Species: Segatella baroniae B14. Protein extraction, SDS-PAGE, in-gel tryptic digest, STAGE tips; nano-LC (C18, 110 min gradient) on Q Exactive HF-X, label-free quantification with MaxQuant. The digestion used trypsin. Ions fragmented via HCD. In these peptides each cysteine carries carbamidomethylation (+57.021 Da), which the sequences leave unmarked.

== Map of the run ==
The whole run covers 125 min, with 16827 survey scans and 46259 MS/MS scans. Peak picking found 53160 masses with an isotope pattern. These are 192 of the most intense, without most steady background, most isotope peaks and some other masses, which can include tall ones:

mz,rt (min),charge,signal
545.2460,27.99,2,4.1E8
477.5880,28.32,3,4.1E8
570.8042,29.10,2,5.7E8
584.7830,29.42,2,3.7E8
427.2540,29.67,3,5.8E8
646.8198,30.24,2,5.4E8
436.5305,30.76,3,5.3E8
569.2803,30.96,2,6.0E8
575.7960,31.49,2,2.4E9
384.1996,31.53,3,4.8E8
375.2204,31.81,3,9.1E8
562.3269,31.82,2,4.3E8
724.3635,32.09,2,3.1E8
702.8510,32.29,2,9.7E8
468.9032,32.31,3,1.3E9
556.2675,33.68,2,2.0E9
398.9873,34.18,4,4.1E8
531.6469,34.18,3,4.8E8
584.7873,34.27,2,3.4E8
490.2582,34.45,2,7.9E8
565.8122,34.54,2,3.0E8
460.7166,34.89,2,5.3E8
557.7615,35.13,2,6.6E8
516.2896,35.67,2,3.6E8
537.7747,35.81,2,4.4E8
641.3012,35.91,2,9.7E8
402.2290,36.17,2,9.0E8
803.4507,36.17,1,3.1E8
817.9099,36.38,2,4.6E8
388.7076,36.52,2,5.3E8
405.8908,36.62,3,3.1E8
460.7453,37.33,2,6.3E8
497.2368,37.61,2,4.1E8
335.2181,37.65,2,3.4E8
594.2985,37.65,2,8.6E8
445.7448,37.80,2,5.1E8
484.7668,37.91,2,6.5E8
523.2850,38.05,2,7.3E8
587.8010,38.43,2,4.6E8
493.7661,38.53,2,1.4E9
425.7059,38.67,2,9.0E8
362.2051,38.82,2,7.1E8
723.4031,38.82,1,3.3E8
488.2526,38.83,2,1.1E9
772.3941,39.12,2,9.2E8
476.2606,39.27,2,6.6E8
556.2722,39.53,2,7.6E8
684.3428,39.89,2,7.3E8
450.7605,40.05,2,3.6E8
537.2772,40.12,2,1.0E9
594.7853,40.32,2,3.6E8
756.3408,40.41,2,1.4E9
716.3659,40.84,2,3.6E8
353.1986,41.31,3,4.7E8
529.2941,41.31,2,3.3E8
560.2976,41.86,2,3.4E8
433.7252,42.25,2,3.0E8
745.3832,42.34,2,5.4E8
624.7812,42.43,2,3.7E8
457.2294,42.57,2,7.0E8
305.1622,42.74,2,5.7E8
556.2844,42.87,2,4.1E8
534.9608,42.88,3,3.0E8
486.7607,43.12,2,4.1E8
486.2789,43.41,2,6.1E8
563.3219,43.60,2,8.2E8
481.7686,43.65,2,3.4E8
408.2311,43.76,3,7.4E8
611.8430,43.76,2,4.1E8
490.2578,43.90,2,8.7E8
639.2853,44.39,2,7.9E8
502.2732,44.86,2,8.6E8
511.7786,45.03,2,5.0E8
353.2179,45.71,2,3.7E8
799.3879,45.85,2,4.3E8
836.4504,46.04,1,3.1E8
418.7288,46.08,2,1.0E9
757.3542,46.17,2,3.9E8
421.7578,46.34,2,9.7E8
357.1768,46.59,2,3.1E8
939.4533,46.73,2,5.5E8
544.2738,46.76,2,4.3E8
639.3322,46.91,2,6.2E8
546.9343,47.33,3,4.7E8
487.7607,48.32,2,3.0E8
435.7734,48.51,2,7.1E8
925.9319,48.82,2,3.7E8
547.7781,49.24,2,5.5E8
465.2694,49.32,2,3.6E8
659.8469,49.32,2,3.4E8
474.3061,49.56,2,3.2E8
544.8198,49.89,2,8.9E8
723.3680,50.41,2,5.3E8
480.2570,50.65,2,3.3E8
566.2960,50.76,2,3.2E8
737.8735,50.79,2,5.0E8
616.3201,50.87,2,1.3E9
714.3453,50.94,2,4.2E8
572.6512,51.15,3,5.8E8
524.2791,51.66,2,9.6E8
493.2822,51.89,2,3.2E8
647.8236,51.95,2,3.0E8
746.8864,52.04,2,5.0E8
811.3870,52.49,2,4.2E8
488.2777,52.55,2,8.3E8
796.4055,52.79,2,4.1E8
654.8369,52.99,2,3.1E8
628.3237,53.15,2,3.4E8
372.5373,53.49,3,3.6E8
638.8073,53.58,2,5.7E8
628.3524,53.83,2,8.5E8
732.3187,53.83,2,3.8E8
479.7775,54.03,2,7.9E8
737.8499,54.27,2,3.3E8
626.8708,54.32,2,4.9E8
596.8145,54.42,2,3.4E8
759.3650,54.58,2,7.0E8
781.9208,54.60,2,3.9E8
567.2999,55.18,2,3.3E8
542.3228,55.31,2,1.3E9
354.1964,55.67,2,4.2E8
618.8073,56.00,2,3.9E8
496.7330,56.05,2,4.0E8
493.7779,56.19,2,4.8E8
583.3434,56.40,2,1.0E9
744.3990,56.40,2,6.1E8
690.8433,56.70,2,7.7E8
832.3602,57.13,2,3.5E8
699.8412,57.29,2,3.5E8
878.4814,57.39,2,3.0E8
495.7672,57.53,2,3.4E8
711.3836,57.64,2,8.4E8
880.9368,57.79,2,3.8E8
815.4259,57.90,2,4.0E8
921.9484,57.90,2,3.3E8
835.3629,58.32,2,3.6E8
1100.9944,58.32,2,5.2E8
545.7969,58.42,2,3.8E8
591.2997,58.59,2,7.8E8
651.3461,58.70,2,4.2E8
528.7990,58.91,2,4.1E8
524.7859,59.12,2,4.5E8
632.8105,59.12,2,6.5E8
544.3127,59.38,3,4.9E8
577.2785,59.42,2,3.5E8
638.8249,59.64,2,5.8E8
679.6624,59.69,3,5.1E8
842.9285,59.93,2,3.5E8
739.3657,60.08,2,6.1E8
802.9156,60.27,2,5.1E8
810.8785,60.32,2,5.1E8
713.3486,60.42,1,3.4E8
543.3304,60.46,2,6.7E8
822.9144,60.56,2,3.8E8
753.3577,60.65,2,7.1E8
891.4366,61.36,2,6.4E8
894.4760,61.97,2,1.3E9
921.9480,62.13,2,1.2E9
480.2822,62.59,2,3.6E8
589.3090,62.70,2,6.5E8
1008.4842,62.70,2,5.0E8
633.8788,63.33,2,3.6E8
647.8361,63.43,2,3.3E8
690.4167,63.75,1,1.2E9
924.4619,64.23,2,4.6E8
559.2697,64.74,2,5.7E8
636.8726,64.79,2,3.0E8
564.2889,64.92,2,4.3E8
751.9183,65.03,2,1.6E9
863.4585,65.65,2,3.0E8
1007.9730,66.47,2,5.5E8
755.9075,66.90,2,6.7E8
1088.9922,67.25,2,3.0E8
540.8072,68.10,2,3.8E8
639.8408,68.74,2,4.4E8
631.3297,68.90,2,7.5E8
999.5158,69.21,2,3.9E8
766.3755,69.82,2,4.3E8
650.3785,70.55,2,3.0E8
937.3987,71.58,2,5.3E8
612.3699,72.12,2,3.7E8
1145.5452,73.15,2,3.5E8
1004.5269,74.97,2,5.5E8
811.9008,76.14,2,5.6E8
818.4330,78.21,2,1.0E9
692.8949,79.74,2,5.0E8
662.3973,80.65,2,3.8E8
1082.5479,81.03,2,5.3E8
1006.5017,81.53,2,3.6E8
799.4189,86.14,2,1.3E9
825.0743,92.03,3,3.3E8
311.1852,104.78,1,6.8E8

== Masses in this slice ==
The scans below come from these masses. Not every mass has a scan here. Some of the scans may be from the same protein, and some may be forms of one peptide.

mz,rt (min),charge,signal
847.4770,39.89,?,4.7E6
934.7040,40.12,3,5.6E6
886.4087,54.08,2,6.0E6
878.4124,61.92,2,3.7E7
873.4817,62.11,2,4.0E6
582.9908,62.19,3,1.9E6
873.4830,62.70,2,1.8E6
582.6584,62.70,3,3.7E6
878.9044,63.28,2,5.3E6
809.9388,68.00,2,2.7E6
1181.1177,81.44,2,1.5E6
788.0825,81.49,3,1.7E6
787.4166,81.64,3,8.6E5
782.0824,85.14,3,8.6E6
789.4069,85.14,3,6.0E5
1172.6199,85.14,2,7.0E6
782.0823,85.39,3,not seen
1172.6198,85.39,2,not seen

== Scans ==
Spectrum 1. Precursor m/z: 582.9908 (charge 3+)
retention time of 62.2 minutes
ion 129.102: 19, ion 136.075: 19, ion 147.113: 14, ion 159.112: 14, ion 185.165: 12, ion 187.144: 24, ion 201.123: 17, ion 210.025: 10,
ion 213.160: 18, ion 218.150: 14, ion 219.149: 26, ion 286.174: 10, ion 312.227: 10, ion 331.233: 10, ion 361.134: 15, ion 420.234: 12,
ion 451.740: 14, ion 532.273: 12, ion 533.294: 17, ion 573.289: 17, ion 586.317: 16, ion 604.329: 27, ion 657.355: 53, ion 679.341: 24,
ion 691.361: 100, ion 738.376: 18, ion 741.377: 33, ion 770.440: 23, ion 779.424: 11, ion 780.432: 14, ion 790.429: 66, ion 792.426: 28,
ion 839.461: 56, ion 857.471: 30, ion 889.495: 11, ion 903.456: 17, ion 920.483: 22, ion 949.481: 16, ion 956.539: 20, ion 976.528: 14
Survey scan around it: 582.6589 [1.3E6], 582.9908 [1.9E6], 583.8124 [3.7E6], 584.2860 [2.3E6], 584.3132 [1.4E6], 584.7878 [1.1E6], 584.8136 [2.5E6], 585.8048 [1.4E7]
First choice: KADLTGAISVVSASDIAK as its M+1 isotope (confident)
Peak annotations:
y1-H2O 129.10
y1 147.11
y2-NH3 201.12
y2 218.15
internal-SVV 286.17
y3 331.23
internal-SASD 361.13
b9-H2O++ 420.23
y5 533.29
b6 586.32
y6 604.33
b7 657.36
y7 691.36
b8 770.44
y8 790.43
b9-H2O 839.46
b9 857.47
y9 889.50
b10 956.54
y10 976.53

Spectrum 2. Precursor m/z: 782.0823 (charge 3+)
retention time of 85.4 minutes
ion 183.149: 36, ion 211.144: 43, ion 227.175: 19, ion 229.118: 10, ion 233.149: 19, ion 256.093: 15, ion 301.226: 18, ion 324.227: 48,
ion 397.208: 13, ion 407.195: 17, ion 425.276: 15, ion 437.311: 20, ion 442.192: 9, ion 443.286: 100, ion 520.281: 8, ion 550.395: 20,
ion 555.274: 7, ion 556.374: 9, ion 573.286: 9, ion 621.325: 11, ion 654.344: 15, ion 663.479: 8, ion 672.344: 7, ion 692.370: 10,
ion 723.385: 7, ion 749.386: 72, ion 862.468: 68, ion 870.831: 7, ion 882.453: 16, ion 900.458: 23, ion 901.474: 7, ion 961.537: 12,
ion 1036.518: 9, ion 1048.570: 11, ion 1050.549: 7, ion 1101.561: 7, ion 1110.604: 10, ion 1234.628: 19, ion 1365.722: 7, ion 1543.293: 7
First choice: IDVSGTVLDPIGESVIGATIMEK (confident)
Peak annotations:
internal-PI-CO 183.15
internal-PI 211.14
b2 229.12
b4-H2O 397.21
y3 407.20
y4 520.28
b6-H2O 555.27
b6 573.29
y5 621.33
b7-H2O 654.34
y6 692.37
y7 749.39
y8 862.47
b9-H2O 882.45
b9 900.46
y9 961.54
y10 1048.57
b11 1110.60
y12 1234.63

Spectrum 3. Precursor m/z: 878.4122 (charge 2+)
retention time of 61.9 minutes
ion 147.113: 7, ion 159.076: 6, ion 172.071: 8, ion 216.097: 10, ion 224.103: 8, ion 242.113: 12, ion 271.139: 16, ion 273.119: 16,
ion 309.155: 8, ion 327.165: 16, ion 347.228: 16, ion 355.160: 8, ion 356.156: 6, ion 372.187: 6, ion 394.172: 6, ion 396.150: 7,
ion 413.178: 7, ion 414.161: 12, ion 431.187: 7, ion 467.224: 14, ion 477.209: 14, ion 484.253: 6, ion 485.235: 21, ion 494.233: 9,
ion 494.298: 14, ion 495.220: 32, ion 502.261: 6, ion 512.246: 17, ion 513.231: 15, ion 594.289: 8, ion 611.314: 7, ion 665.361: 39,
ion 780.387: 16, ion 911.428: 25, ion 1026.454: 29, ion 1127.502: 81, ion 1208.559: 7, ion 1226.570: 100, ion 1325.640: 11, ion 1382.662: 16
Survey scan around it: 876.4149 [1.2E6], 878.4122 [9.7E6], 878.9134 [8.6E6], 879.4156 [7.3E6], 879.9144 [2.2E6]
First choice: GTTNGVVTDMDGNFSLK (confident)
Peak annotations:
y1 147.11
b2 159.08
internal-NG 172.07
internal-TN 216.10
b3-H2O 242.11
internal-NGV 271.14
internal-TNG 273.12
y3 347.23
b4-H2O 356.16
internal-TNGV 372.19
b5-H2O 413.18
b5-NH3 414.16
b5 431.19
y4 494.30
b6-H2O 512.25
b6-NH3 513.23
b7-H2O 611.31
y6 665.36
y7 780.39
y8 911.43
y9 1026.45
y10 1127.50
y11-H2O 1208.56
y11 1226.57
y12 1325.64
y13 1382.66

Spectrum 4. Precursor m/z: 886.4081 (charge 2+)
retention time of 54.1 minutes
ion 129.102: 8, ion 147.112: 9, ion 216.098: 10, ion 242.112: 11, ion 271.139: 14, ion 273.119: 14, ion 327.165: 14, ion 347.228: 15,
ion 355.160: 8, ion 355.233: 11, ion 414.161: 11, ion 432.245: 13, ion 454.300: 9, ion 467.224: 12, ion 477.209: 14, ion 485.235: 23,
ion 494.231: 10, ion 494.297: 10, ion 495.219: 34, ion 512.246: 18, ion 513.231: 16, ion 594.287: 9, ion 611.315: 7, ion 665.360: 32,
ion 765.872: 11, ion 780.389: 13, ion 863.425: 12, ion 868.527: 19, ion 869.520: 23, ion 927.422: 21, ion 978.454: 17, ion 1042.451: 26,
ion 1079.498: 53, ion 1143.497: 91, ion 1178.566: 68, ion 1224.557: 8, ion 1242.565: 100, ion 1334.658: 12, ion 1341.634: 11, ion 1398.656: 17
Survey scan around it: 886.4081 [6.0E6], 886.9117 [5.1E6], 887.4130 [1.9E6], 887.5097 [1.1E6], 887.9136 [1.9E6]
Relative to scan 3, the neutral mass is about 15.99 Da heavier. The peaks in common include that scan's y1, y3, y4, y6 and y7. Shifted by that mass: that scan's y8 to 927.42, y9 to 1042.45, y10 to 1143.50, y11 to 1242.57, y12 to 1341.63.
First choice: GTTNGVVTDM(+15.99)DGNFSLK (confident)
Peak annotations:
y1-H2O 129.10
y1 147.11
internal-TN 216.10
b3-H2O 242.11
internal-NGV 271.14
internal-TNG 273.12
y3 347.23
b5-NH3 414.16
y4 494.30
b6-H2O 512.25
b6-NH3 513.23
b7-H2O 611.32
y6 665.36
y7 780.39
y8-CH4SO 863.43
y8 927.42
y9-CH4SO 978.45
y9 1042.45
y10-CH4SO 1079.50
y10 1143.50
y11-CH4SO 1178.57
y11-H2O 1224.56
y11 1242.57
y13-CH4SO 1334.66
y12 1341.63
y13 1398.66

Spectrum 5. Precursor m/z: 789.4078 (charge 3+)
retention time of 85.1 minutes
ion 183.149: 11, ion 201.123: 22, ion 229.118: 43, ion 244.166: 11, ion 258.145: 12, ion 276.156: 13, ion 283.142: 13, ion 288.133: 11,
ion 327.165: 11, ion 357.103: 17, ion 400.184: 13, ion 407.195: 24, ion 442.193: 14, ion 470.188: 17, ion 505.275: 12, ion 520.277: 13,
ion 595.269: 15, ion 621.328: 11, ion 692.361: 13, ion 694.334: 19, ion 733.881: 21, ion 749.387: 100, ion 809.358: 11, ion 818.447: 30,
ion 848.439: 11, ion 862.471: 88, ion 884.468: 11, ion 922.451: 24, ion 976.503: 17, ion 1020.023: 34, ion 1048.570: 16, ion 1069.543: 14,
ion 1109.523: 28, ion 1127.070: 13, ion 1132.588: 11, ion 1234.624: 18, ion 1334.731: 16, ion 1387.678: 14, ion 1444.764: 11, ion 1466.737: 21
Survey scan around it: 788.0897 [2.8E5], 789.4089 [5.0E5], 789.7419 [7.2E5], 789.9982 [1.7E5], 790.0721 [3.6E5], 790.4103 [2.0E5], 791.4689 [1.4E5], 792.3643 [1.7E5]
First choice: no confident match

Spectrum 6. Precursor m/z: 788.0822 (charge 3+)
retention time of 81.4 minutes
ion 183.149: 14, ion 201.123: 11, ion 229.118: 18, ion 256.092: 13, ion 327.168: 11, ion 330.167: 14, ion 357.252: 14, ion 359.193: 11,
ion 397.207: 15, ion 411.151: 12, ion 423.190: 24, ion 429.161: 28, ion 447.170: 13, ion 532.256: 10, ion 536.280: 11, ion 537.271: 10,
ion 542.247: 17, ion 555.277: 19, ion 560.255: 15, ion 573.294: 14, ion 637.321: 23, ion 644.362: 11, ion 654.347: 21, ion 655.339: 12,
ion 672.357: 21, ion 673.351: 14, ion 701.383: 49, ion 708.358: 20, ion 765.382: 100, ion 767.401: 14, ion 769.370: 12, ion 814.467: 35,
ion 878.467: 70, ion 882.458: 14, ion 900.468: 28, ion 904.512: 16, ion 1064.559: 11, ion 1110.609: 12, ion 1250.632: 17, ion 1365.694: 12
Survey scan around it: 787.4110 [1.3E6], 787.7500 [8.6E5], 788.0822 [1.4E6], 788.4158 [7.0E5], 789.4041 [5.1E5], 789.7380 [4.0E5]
First choice: IDVSGTVLDPIGESVIGATIM(+15.99)EK as its M+2 isotope (confident)
Peak annotations:
a2 201.12
b2 229.12
y3-CH4SO 359.19
b4-H2O 397.21
y3 423.19
y4 536.28
b6-H2O 555.28
b6 573.29
y5 637.32
a7 644.36
b7-H2O 654.35
b7 672.36
y13-H2O++ 673.35
y7-CH4SO 701.38
y6 708.36
y7 765.38
y8-CH4SO 814.47
y8 878.47
b9-H2O 882.46
b9 900.47
y10 1064.56
b11 1110.61
y12 1250.63
b14-H2O 1365.69

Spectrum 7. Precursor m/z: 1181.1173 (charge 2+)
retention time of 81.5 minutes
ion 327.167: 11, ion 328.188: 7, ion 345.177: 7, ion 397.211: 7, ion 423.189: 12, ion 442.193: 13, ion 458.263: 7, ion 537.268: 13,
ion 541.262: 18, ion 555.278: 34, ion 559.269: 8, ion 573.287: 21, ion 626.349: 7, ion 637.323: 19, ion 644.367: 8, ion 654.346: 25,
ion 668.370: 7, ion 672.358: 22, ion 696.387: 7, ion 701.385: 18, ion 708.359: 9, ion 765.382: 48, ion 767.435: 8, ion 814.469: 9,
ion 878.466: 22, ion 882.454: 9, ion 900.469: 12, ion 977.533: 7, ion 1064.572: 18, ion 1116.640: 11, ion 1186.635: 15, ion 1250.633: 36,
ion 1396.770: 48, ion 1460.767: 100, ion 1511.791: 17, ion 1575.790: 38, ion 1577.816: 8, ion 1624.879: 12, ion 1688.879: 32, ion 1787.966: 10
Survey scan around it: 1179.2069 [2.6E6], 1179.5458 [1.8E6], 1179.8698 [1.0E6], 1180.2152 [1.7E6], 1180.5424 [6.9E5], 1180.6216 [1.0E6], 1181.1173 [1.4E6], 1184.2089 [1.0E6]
First choice: IDVSGTVLDPIGESVIGATIM(+15.99)EK as its M+1 isotope (confident)
Peak annotations:
b3 328.19
internal-VSGT 345.18
b4-H2O 397.21
y3 423.19
b6-H2O 555.28
b6 573.29
y5 637.32
b7-H2O 654.35
b7 672.36
y7-CH4SO 701.39
y6 708.36
y7 765.38
b8-H2O 767.44
y8-CH4SO 814.47
y8 878.47
b9-H2O 882.45
b9 900.47
y9 977.53
y10 1064.57
y12-CH4SO 1186.64
y12 1250.63
y14-CH4SO 1396.77
y14 1460.77
y15-CH4SO 1511.79
y15 1575.79
y16-CH4SO 1624.88
y16 1688.88

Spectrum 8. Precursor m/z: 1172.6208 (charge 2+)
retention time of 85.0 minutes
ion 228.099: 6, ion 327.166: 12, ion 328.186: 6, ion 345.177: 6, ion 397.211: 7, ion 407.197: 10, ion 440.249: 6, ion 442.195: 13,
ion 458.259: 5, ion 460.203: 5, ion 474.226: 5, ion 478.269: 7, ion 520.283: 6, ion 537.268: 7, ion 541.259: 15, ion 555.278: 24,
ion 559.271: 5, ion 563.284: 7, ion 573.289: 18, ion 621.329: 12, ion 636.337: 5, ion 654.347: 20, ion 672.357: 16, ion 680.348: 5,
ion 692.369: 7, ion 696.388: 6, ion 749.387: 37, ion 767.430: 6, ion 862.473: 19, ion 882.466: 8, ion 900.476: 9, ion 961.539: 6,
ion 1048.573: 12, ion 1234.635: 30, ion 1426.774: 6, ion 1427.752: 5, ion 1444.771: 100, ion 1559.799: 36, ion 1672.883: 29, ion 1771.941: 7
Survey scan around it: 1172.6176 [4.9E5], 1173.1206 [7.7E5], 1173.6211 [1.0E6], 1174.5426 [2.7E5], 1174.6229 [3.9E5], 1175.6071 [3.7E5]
The same neutral mass as scan 2, at another charge and at about the same time. Shared peaks include that scan's y4, y5, y6, y7, y8, y9, y10 and y12.
First choice: IDVSGTVLDPIGESVIGATIMEK (confident)
Peak annotations:
b3 328.19
internal-VSGT 345.18
b4-H2O 397.21
y3 407.20
y4 520.28
b6-H2O 555.28
b6 573.29
y5 621.33
b7-H2O 654.35
b7 672.36
y6 692.37
y7 749.39
b8-H2O 767.43
y8 862.47
b9-H2O 882.47
b9 900.48
y9 961.54
y10 1048.57
y12 1234.64
y14-H2O 1426.77
y14-NH3 1427.75
y14 1444.77
y15 1559.80
y16 1672.88
y17 1771.94

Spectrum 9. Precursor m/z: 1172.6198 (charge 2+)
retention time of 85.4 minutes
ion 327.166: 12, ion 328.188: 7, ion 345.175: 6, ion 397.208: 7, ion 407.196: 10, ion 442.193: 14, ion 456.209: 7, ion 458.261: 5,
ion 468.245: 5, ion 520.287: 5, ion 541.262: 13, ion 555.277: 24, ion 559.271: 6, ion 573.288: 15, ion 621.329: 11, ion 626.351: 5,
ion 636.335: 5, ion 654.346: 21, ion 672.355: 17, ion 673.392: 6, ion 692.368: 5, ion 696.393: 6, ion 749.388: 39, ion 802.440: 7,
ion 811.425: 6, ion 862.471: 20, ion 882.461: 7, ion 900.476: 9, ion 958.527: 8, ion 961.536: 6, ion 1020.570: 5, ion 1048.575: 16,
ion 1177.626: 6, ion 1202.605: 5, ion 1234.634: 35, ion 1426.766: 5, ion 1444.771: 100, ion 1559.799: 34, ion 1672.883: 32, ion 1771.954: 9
Same neutral mass as scan 2, in a different charge state and at about the same time. The peaks in common include that scan's y3, y5, y6, y7, y8, y9, y10 and y12.
First choice: IDVSGTVLDPIGESVIGATIMEK (confident)
Peak annotations:
b3 328.19
internal-VSGT 345.18
b4-H2O 397.21
y3 407.20
b6-H2O 555.28
b6 573.29
y5 621.33
b7-H2O 654.35
b7 672.36
y6 692.37
y7 749.39
y8 862.47
b9-H2O 882.46
b9 900.48
y9 961.54
y10 1048.58
y11 1177.63
y12 1234.63
y14-H2O 1426.77
y14 1444.77
y15 1559.80
y16 1672.88
y17 1771.95

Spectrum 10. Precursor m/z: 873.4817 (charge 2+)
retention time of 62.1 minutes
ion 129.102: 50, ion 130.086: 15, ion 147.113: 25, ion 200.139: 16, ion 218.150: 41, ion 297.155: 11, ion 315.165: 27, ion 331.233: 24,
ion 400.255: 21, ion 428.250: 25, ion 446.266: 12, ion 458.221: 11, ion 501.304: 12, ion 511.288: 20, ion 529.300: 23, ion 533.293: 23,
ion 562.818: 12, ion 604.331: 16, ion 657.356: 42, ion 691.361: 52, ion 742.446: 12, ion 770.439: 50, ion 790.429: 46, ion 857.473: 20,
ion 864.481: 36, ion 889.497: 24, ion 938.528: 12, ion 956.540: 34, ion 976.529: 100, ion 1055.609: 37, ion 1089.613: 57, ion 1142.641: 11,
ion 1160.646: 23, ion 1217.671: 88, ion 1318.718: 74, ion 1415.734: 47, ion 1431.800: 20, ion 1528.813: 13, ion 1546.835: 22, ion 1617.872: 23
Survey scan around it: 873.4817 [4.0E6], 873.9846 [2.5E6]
First choice: KADLTGAISVVSASDIAK (confident)
Peak annotations:
y1-H2O 129.10
y1-NH3 130.09
y1 147.11
b2 200.14
y2 218.15
b3-H2O 297.16
b3 315.17
y3 331.23
a4 400.26
b4 428.25
a5 501.30
b5-H2O 511.29
b5 529.30
y5 533.29
b12-H2O++ 562.82
y6 604.33
b7 657.36
y7 691.36
a8 742.45
b8 770.44
y8 790.43
b9 857.47
prec-H2O++ 864.48
y9 889.50
b10-H2O 938.53
b10 956.54
y10 976.53
b11 1055.61
y11 1089.61
b12 1142.64
y12 1160.65
y13 1217.67
y14 1318.72
b15 1415.73
y15 1431.80
b16 1528.81
y16 1546.84
y17 1617.87

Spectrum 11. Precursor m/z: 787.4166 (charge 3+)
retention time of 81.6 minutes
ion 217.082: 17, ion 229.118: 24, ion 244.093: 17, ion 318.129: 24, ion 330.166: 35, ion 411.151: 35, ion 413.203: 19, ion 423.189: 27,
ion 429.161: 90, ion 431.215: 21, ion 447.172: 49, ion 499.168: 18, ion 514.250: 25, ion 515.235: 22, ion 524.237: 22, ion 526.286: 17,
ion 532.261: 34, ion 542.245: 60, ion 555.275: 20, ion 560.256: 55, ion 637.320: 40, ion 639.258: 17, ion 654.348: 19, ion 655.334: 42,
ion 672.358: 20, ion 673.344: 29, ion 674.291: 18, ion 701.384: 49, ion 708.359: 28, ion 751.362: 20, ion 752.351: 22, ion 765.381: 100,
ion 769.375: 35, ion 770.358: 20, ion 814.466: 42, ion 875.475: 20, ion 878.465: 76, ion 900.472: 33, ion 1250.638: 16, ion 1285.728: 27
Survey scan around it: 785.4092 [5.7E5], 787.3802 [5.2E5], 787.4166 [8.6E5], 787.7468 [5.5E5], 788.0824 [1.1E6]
Relative to scan 8, the neutral mass is about 16.00 Da heavier. Shared peaks include that scan's b7 and b9. Shifted by that mass: scan 8's y3 to 423.19, y5 to 637.32, y6 to 708.36, y7 to 765.38, y8 to 878.47.
First choice: IDVSGTVLDPIGESVIGATIM(+15.99)EK (probable)
Peak annotations:
b2 229.12
y3 423.19
y8-NH3++ 431.22
b6-H2O 555.28
y5 637.32
b7-H2O 654.35
b7 672.36
y13-H2O++ 673.34
y7-CH4SO 701.38
y6 708.36
y7 765.38
y8-CH4SO 814.47
y8 878.47
b9 900.47
y12 1250.64

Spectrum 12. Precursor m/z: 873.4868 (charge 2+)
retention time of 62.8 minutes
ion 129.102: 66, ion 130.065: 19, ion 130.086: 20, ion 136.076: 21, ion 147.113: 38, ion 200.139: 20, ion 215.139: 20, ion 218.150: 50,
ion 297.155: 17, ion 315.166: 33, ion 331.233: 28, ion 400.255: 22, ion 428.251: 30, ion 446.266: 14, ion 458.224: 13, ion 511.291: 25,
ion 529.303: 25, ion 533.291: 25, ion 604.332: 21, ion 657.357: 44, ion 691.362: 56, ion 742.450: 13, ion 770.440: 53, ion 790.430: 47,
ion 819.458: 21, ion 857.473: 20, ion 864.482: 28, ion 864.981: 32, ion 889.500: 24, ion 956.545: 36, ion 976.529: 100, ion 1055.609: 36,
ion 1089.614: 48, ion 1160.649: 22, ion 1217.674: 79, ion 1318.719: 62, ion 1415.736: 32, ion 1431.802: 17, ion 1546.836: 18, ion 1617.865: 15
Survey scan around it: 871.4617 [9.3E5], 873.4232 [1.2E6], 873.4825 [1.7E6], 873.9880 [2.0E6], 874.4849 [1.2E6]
Same precursor as scan 10. Shared peaks include that scan's y10, y11, y12, y13, y14, y15, y16 and y17.
First choice: KADLTGAISVVSASDIAK (confident)
Peak annotations:
y1-H2O 129.10
y1-NH3 130.09
y1 147.11
b2 200.14
internal-LT 215.14
y2 218.15
b3-H2O 297.16
b3 315.17
y3 331.23
a4 400.26
b4 428.25
y4 446.27
b5-H2O 511.29
b5 529.30
y5 533.29
y6 604.33
b7 657.36
y7 691.36
a8 742.45
b8 770.44
y8 790.43
b9 857.47
prec-H2O++ 864.48
prec-H2O++ iso1 864.98
y9 889.50
b10 956.55
y10 976.53
b11 1055.61
y11 1089.61
y12 1160.65
y13 1217.67
y14 1318.72
b15 1415.74
y15 1431.80
y16 1546.84
y17 1617.87

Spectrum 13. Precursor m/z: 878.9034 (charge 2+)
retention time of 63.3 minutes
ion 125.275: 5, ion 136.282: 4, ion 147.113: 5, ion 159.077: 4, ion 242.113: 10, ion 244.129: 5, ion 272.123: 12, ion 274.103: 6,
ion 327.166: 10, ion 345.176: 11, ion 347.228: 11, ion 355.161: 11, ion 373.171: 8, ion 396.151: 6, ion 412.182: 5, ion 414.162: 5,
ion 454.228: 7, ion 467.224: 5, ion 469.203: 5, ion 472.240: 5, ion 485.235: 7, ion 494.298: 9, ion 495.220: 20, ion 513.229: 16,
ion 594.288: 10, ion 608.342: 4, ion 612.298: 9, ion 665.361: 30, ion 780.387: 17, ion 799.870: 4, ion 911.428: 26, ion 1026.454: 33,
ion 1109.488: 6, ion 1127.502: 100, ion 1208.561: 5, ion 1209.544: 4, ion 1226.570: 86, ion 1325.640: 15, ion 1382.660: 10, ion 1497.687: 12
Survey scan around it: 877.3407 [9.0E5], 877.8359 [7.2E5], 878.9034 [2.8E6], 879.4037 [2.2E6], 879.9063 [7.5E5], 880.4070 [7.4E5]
Relative to scan 3, the neutral mass is about 0.98 Da heavier. The peaks in common include that scan's y6, y7, y8, y9, y10, y11, y12 and y13.
First choice: GTTN(+0.98)GVVTDMDGNFSLK (confident)
Peak annotations:
y1 147.11
b2 159.08
b3-H2O 242.11
internal-N(+0.98)GV 272.12
internal-TN(+0.98)G 274.10
y3 347.23
internal-TN(+0.98)GV 373.17
b5-H2O 414.16
y4 494.30
b6-H2O 513.23
y5 608.34
b7-H2O 612.30
y6 665.36
y7 780.39
y15++ 799.87
y8 911.43
y9 1026.45
y10-H2O 1109.49
y10 1127.50
y11-H2O 1208.56
y11-NH3 1209.54
y11 1226.57
y12 1325.64
y13 1382.66
y14 1497.69

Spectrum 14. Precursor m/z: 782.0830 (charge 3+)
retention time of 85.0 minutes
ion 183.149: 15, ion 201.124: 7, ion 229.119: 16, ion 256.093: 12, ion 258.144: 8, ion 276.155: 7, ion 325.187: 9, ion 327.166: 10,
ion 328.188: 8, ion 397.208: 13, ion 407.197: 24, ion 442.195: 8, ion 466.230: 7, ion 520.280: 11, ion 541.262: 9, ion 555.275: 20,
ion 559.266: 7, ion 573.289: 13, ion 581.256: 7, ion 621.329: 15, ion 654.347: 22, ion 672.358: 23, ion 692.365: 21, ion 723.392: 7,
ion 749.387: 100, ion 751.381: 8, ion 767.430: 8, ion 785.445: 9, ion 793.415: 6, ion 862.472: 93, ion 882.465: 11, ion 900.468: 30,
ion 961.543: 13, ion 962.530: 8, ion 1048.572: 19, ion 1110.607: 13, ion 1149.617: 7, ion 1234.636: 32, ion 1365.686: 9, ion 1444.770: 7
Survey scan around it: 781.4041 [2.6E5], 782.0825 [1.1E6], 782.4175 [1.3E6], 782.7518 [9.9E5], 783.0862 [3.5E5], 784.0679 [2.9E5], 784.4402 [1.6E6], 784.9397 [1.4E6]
Same neutral mass as scan 8, in a different charge state and at about the same time. Shared peaks include that scan's y5, y6, y7, y8, y9, y10, y12 and y14.
First choice: IDVSGTVLDPIGESVIGATIMEK (confident)
Peak annotations:
a2 201.12
b2 229.12
y2-H2O 258.14
y2 276.16
b3 328.19
b4-H2O 397.21
y3 407.20
y4 520.28
b6-H2O 555.28
b6 573.29
y5 621.33
b7-H2O 654.35
b7 672.36
y6 692.37
y7 749.39
b8-H2O 767.43
b8 785.45
y8 862.47
b9-H2O 882.47
b9 900.47
y9 961.54
y10 1048.57
b11 1110.61
b12-H2O 1149.62
y12 1234.64
b14-H2O 1365.69
y14 1444.77

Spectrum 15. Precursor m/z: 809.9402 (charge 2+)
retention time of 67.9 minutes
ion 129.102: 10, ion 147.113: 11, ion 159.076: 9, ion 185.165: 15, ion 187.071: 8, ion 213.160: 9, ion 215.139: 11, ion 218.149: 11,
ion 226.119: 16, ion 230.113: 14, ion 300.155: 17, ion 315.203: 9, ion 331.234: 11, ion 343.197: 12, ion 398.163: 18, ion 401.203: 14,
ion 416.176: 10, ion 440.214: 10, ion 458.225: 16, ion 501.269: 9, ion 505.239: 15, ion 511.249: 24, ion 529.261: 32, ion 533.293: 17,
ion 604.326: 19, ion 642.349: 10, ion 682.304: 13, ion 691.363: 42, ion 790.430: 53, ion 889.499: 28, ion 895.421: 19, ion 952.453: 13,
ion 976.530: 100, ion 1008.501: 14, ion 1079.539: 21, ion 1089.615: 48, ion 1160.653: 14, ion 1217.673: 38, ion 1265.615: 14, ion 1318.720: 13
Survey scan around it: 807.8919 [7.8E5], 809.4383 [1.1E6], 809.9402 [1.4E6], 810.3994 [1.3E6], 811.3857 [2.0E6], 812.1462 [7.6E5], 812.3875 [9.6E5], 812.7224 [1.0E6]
First choice: ADLTGAISVVSASDIAK as its M+1 isotope (confident)
Peak annotations:
y1-H2O 129.10
y1 147.11
a2 159.08
b2 187.07
internal-LT 215.14
y2 218.15
internal-TGA 230.11
b3 300.16
y3 331.23
internal-LTGA 343.20
b4 401.20
b5-H2O 440.21
b5 458.23
a6 501.27
b6-H2O 511.25
b6 529.26
y5 533.29
y6 604.33
b7 642.35
y7 691.36
y8 790.43
y9 889.50
y10 976.53
y11 1089.62
y12 1160.65
y13 1217.67
y14 1318.72

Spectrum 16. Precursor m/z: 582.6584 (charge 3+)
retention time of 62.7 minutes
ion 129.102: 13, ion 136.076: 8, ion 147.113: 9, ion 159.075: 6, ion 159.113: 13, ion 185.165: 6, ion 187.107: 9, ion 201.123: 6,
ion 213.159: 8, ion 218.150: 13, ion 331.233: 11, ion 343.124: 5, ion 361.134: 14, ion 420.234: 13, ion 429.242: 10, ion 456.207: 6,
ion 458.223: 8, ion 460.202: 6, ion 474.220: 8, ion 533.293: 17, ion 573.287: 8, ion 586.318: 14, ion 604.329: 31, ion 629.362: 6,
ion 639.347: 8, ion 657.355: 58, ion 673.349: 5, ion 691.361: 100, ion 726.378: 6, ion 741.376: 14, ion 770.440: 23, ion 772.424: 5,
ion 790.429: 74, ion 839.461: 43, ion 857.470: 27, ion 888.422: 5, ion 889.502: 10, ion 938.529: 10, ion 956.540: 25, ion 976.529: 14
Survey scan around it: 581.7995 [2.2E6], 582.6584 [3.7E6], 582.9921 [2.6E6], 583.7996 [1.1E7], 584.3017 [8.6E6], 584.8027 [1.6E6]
Same neutral mass as scan 10, at another charge. The peaks in common include that scan's y2, y3, y5, y6, y7, y8, y9 and y10.
First choice: KADLTGAISVVSASDIAK (confident)
Peak annotations:
y1-H2O 129.10
y1 147.11
internal-TG 159.08
internal-SV-CO 159.11
internal-SV 187.11
y2-NH3 201.12
y2 218.15
y3 331.23
internal-SASD 361.13
b9-H2O++ 420.23
b9++ 429.24
y5 533.29
b6 586.32
y6 604.33
a7 629.36
b7-H2O 639.35
b7 657.36
y7-H2O 673.35
y7 691.36
b8 770.44
y8-H2O 772.42
y8 790.43
b9-H2O 839.46
b9 857.47
y9 889.50
b10-H2O 938.53
b10 956.54
y10 976.53

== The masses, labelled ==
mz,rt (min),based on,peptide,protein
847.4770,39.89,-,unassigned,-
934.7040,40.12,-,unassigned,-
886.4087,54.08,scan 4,GTTNGVVTDM(+15.99)DGNFSLK,TonB-dependent outer membrane receptor (D8DUK7)
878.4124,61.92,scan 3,GTTNGVVTDMDGNFSLK,TonB-dependent outer membrane receptor (D8DUK7)
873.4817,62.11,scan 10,KADLTGAISVVSASDIAK,TonB-dependent outer membrane receptor (D8DUK7)
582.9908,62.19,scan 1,KADLTGAISVVSASDIAK as its M+1 isotope,TonB-dependent outer membrane receptor (D8DUK7)
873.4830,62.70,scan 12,KADLTGAISVVSASDIAK,TonB-dependent outer membrane receptor (D8DUK7)
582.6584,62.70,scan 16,KADLTGAISVVSASDIAK,TonB-dependent outer membrane receptor (D8DUK7)
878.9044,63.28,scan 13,GTTN(+0.98)GVVTDMDGNFSLK,TonB-dependent outer membrane receptor (D8DUK7)
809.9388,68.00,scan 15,ADLTGAISVVSASDIAK as its M+1 isotope,TonB-dependent outer membrane receptor (D8DUK7)
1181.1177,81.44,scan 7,IDVSGTVLDPIGESVIGATIM(+15.99)EK as its M+1 isotope,TonB-dependent outer membrane receptor (D8DUK7)
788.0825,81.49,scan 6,IDVSGTVLDPIGESVIGATIM(+15.99)EK as its M+2 isotope,TonB-dependent outer membrane receptor (D8DUK7)
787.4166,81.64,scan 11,IDVSGTVLDPIGESVIGATIM(+15.99)EK,TonB-dependent outer membrane receptor (D8DUK7)
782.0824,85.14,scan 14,IDVSGTVLDPIGESVIGATIMEK,TonB-dependent outer membrane receptor (D8DUK7)
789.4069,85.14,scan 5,unassigned,-
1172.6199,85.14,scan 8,IDVSGTVLDPIGESVIGATIMEK,TonB-dependent outer membrane receptor (D8DUK7)
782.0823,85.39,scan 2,IDVSGTVLDPIGESVIGATIMEK,TonB-dependent outer membrane receptor (D8DUK7)
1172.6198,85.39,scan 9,IDVSGTVLDPIGESVIGATIMEK,TonB-dependent outer membrane receptor (D8DUK7)

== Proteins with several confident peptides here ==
- Scans 1, 2, 3, 4, 6, 7, 8, 9, 10, 11, 12, 13, 14, 15 and 16: 4 peptides of TonB-dependent outer membrane receptor (PBR_2400, D8DUK7, Segatella baroniae). These scans cover residues 12-51 and 100-117 of its 1023 residues.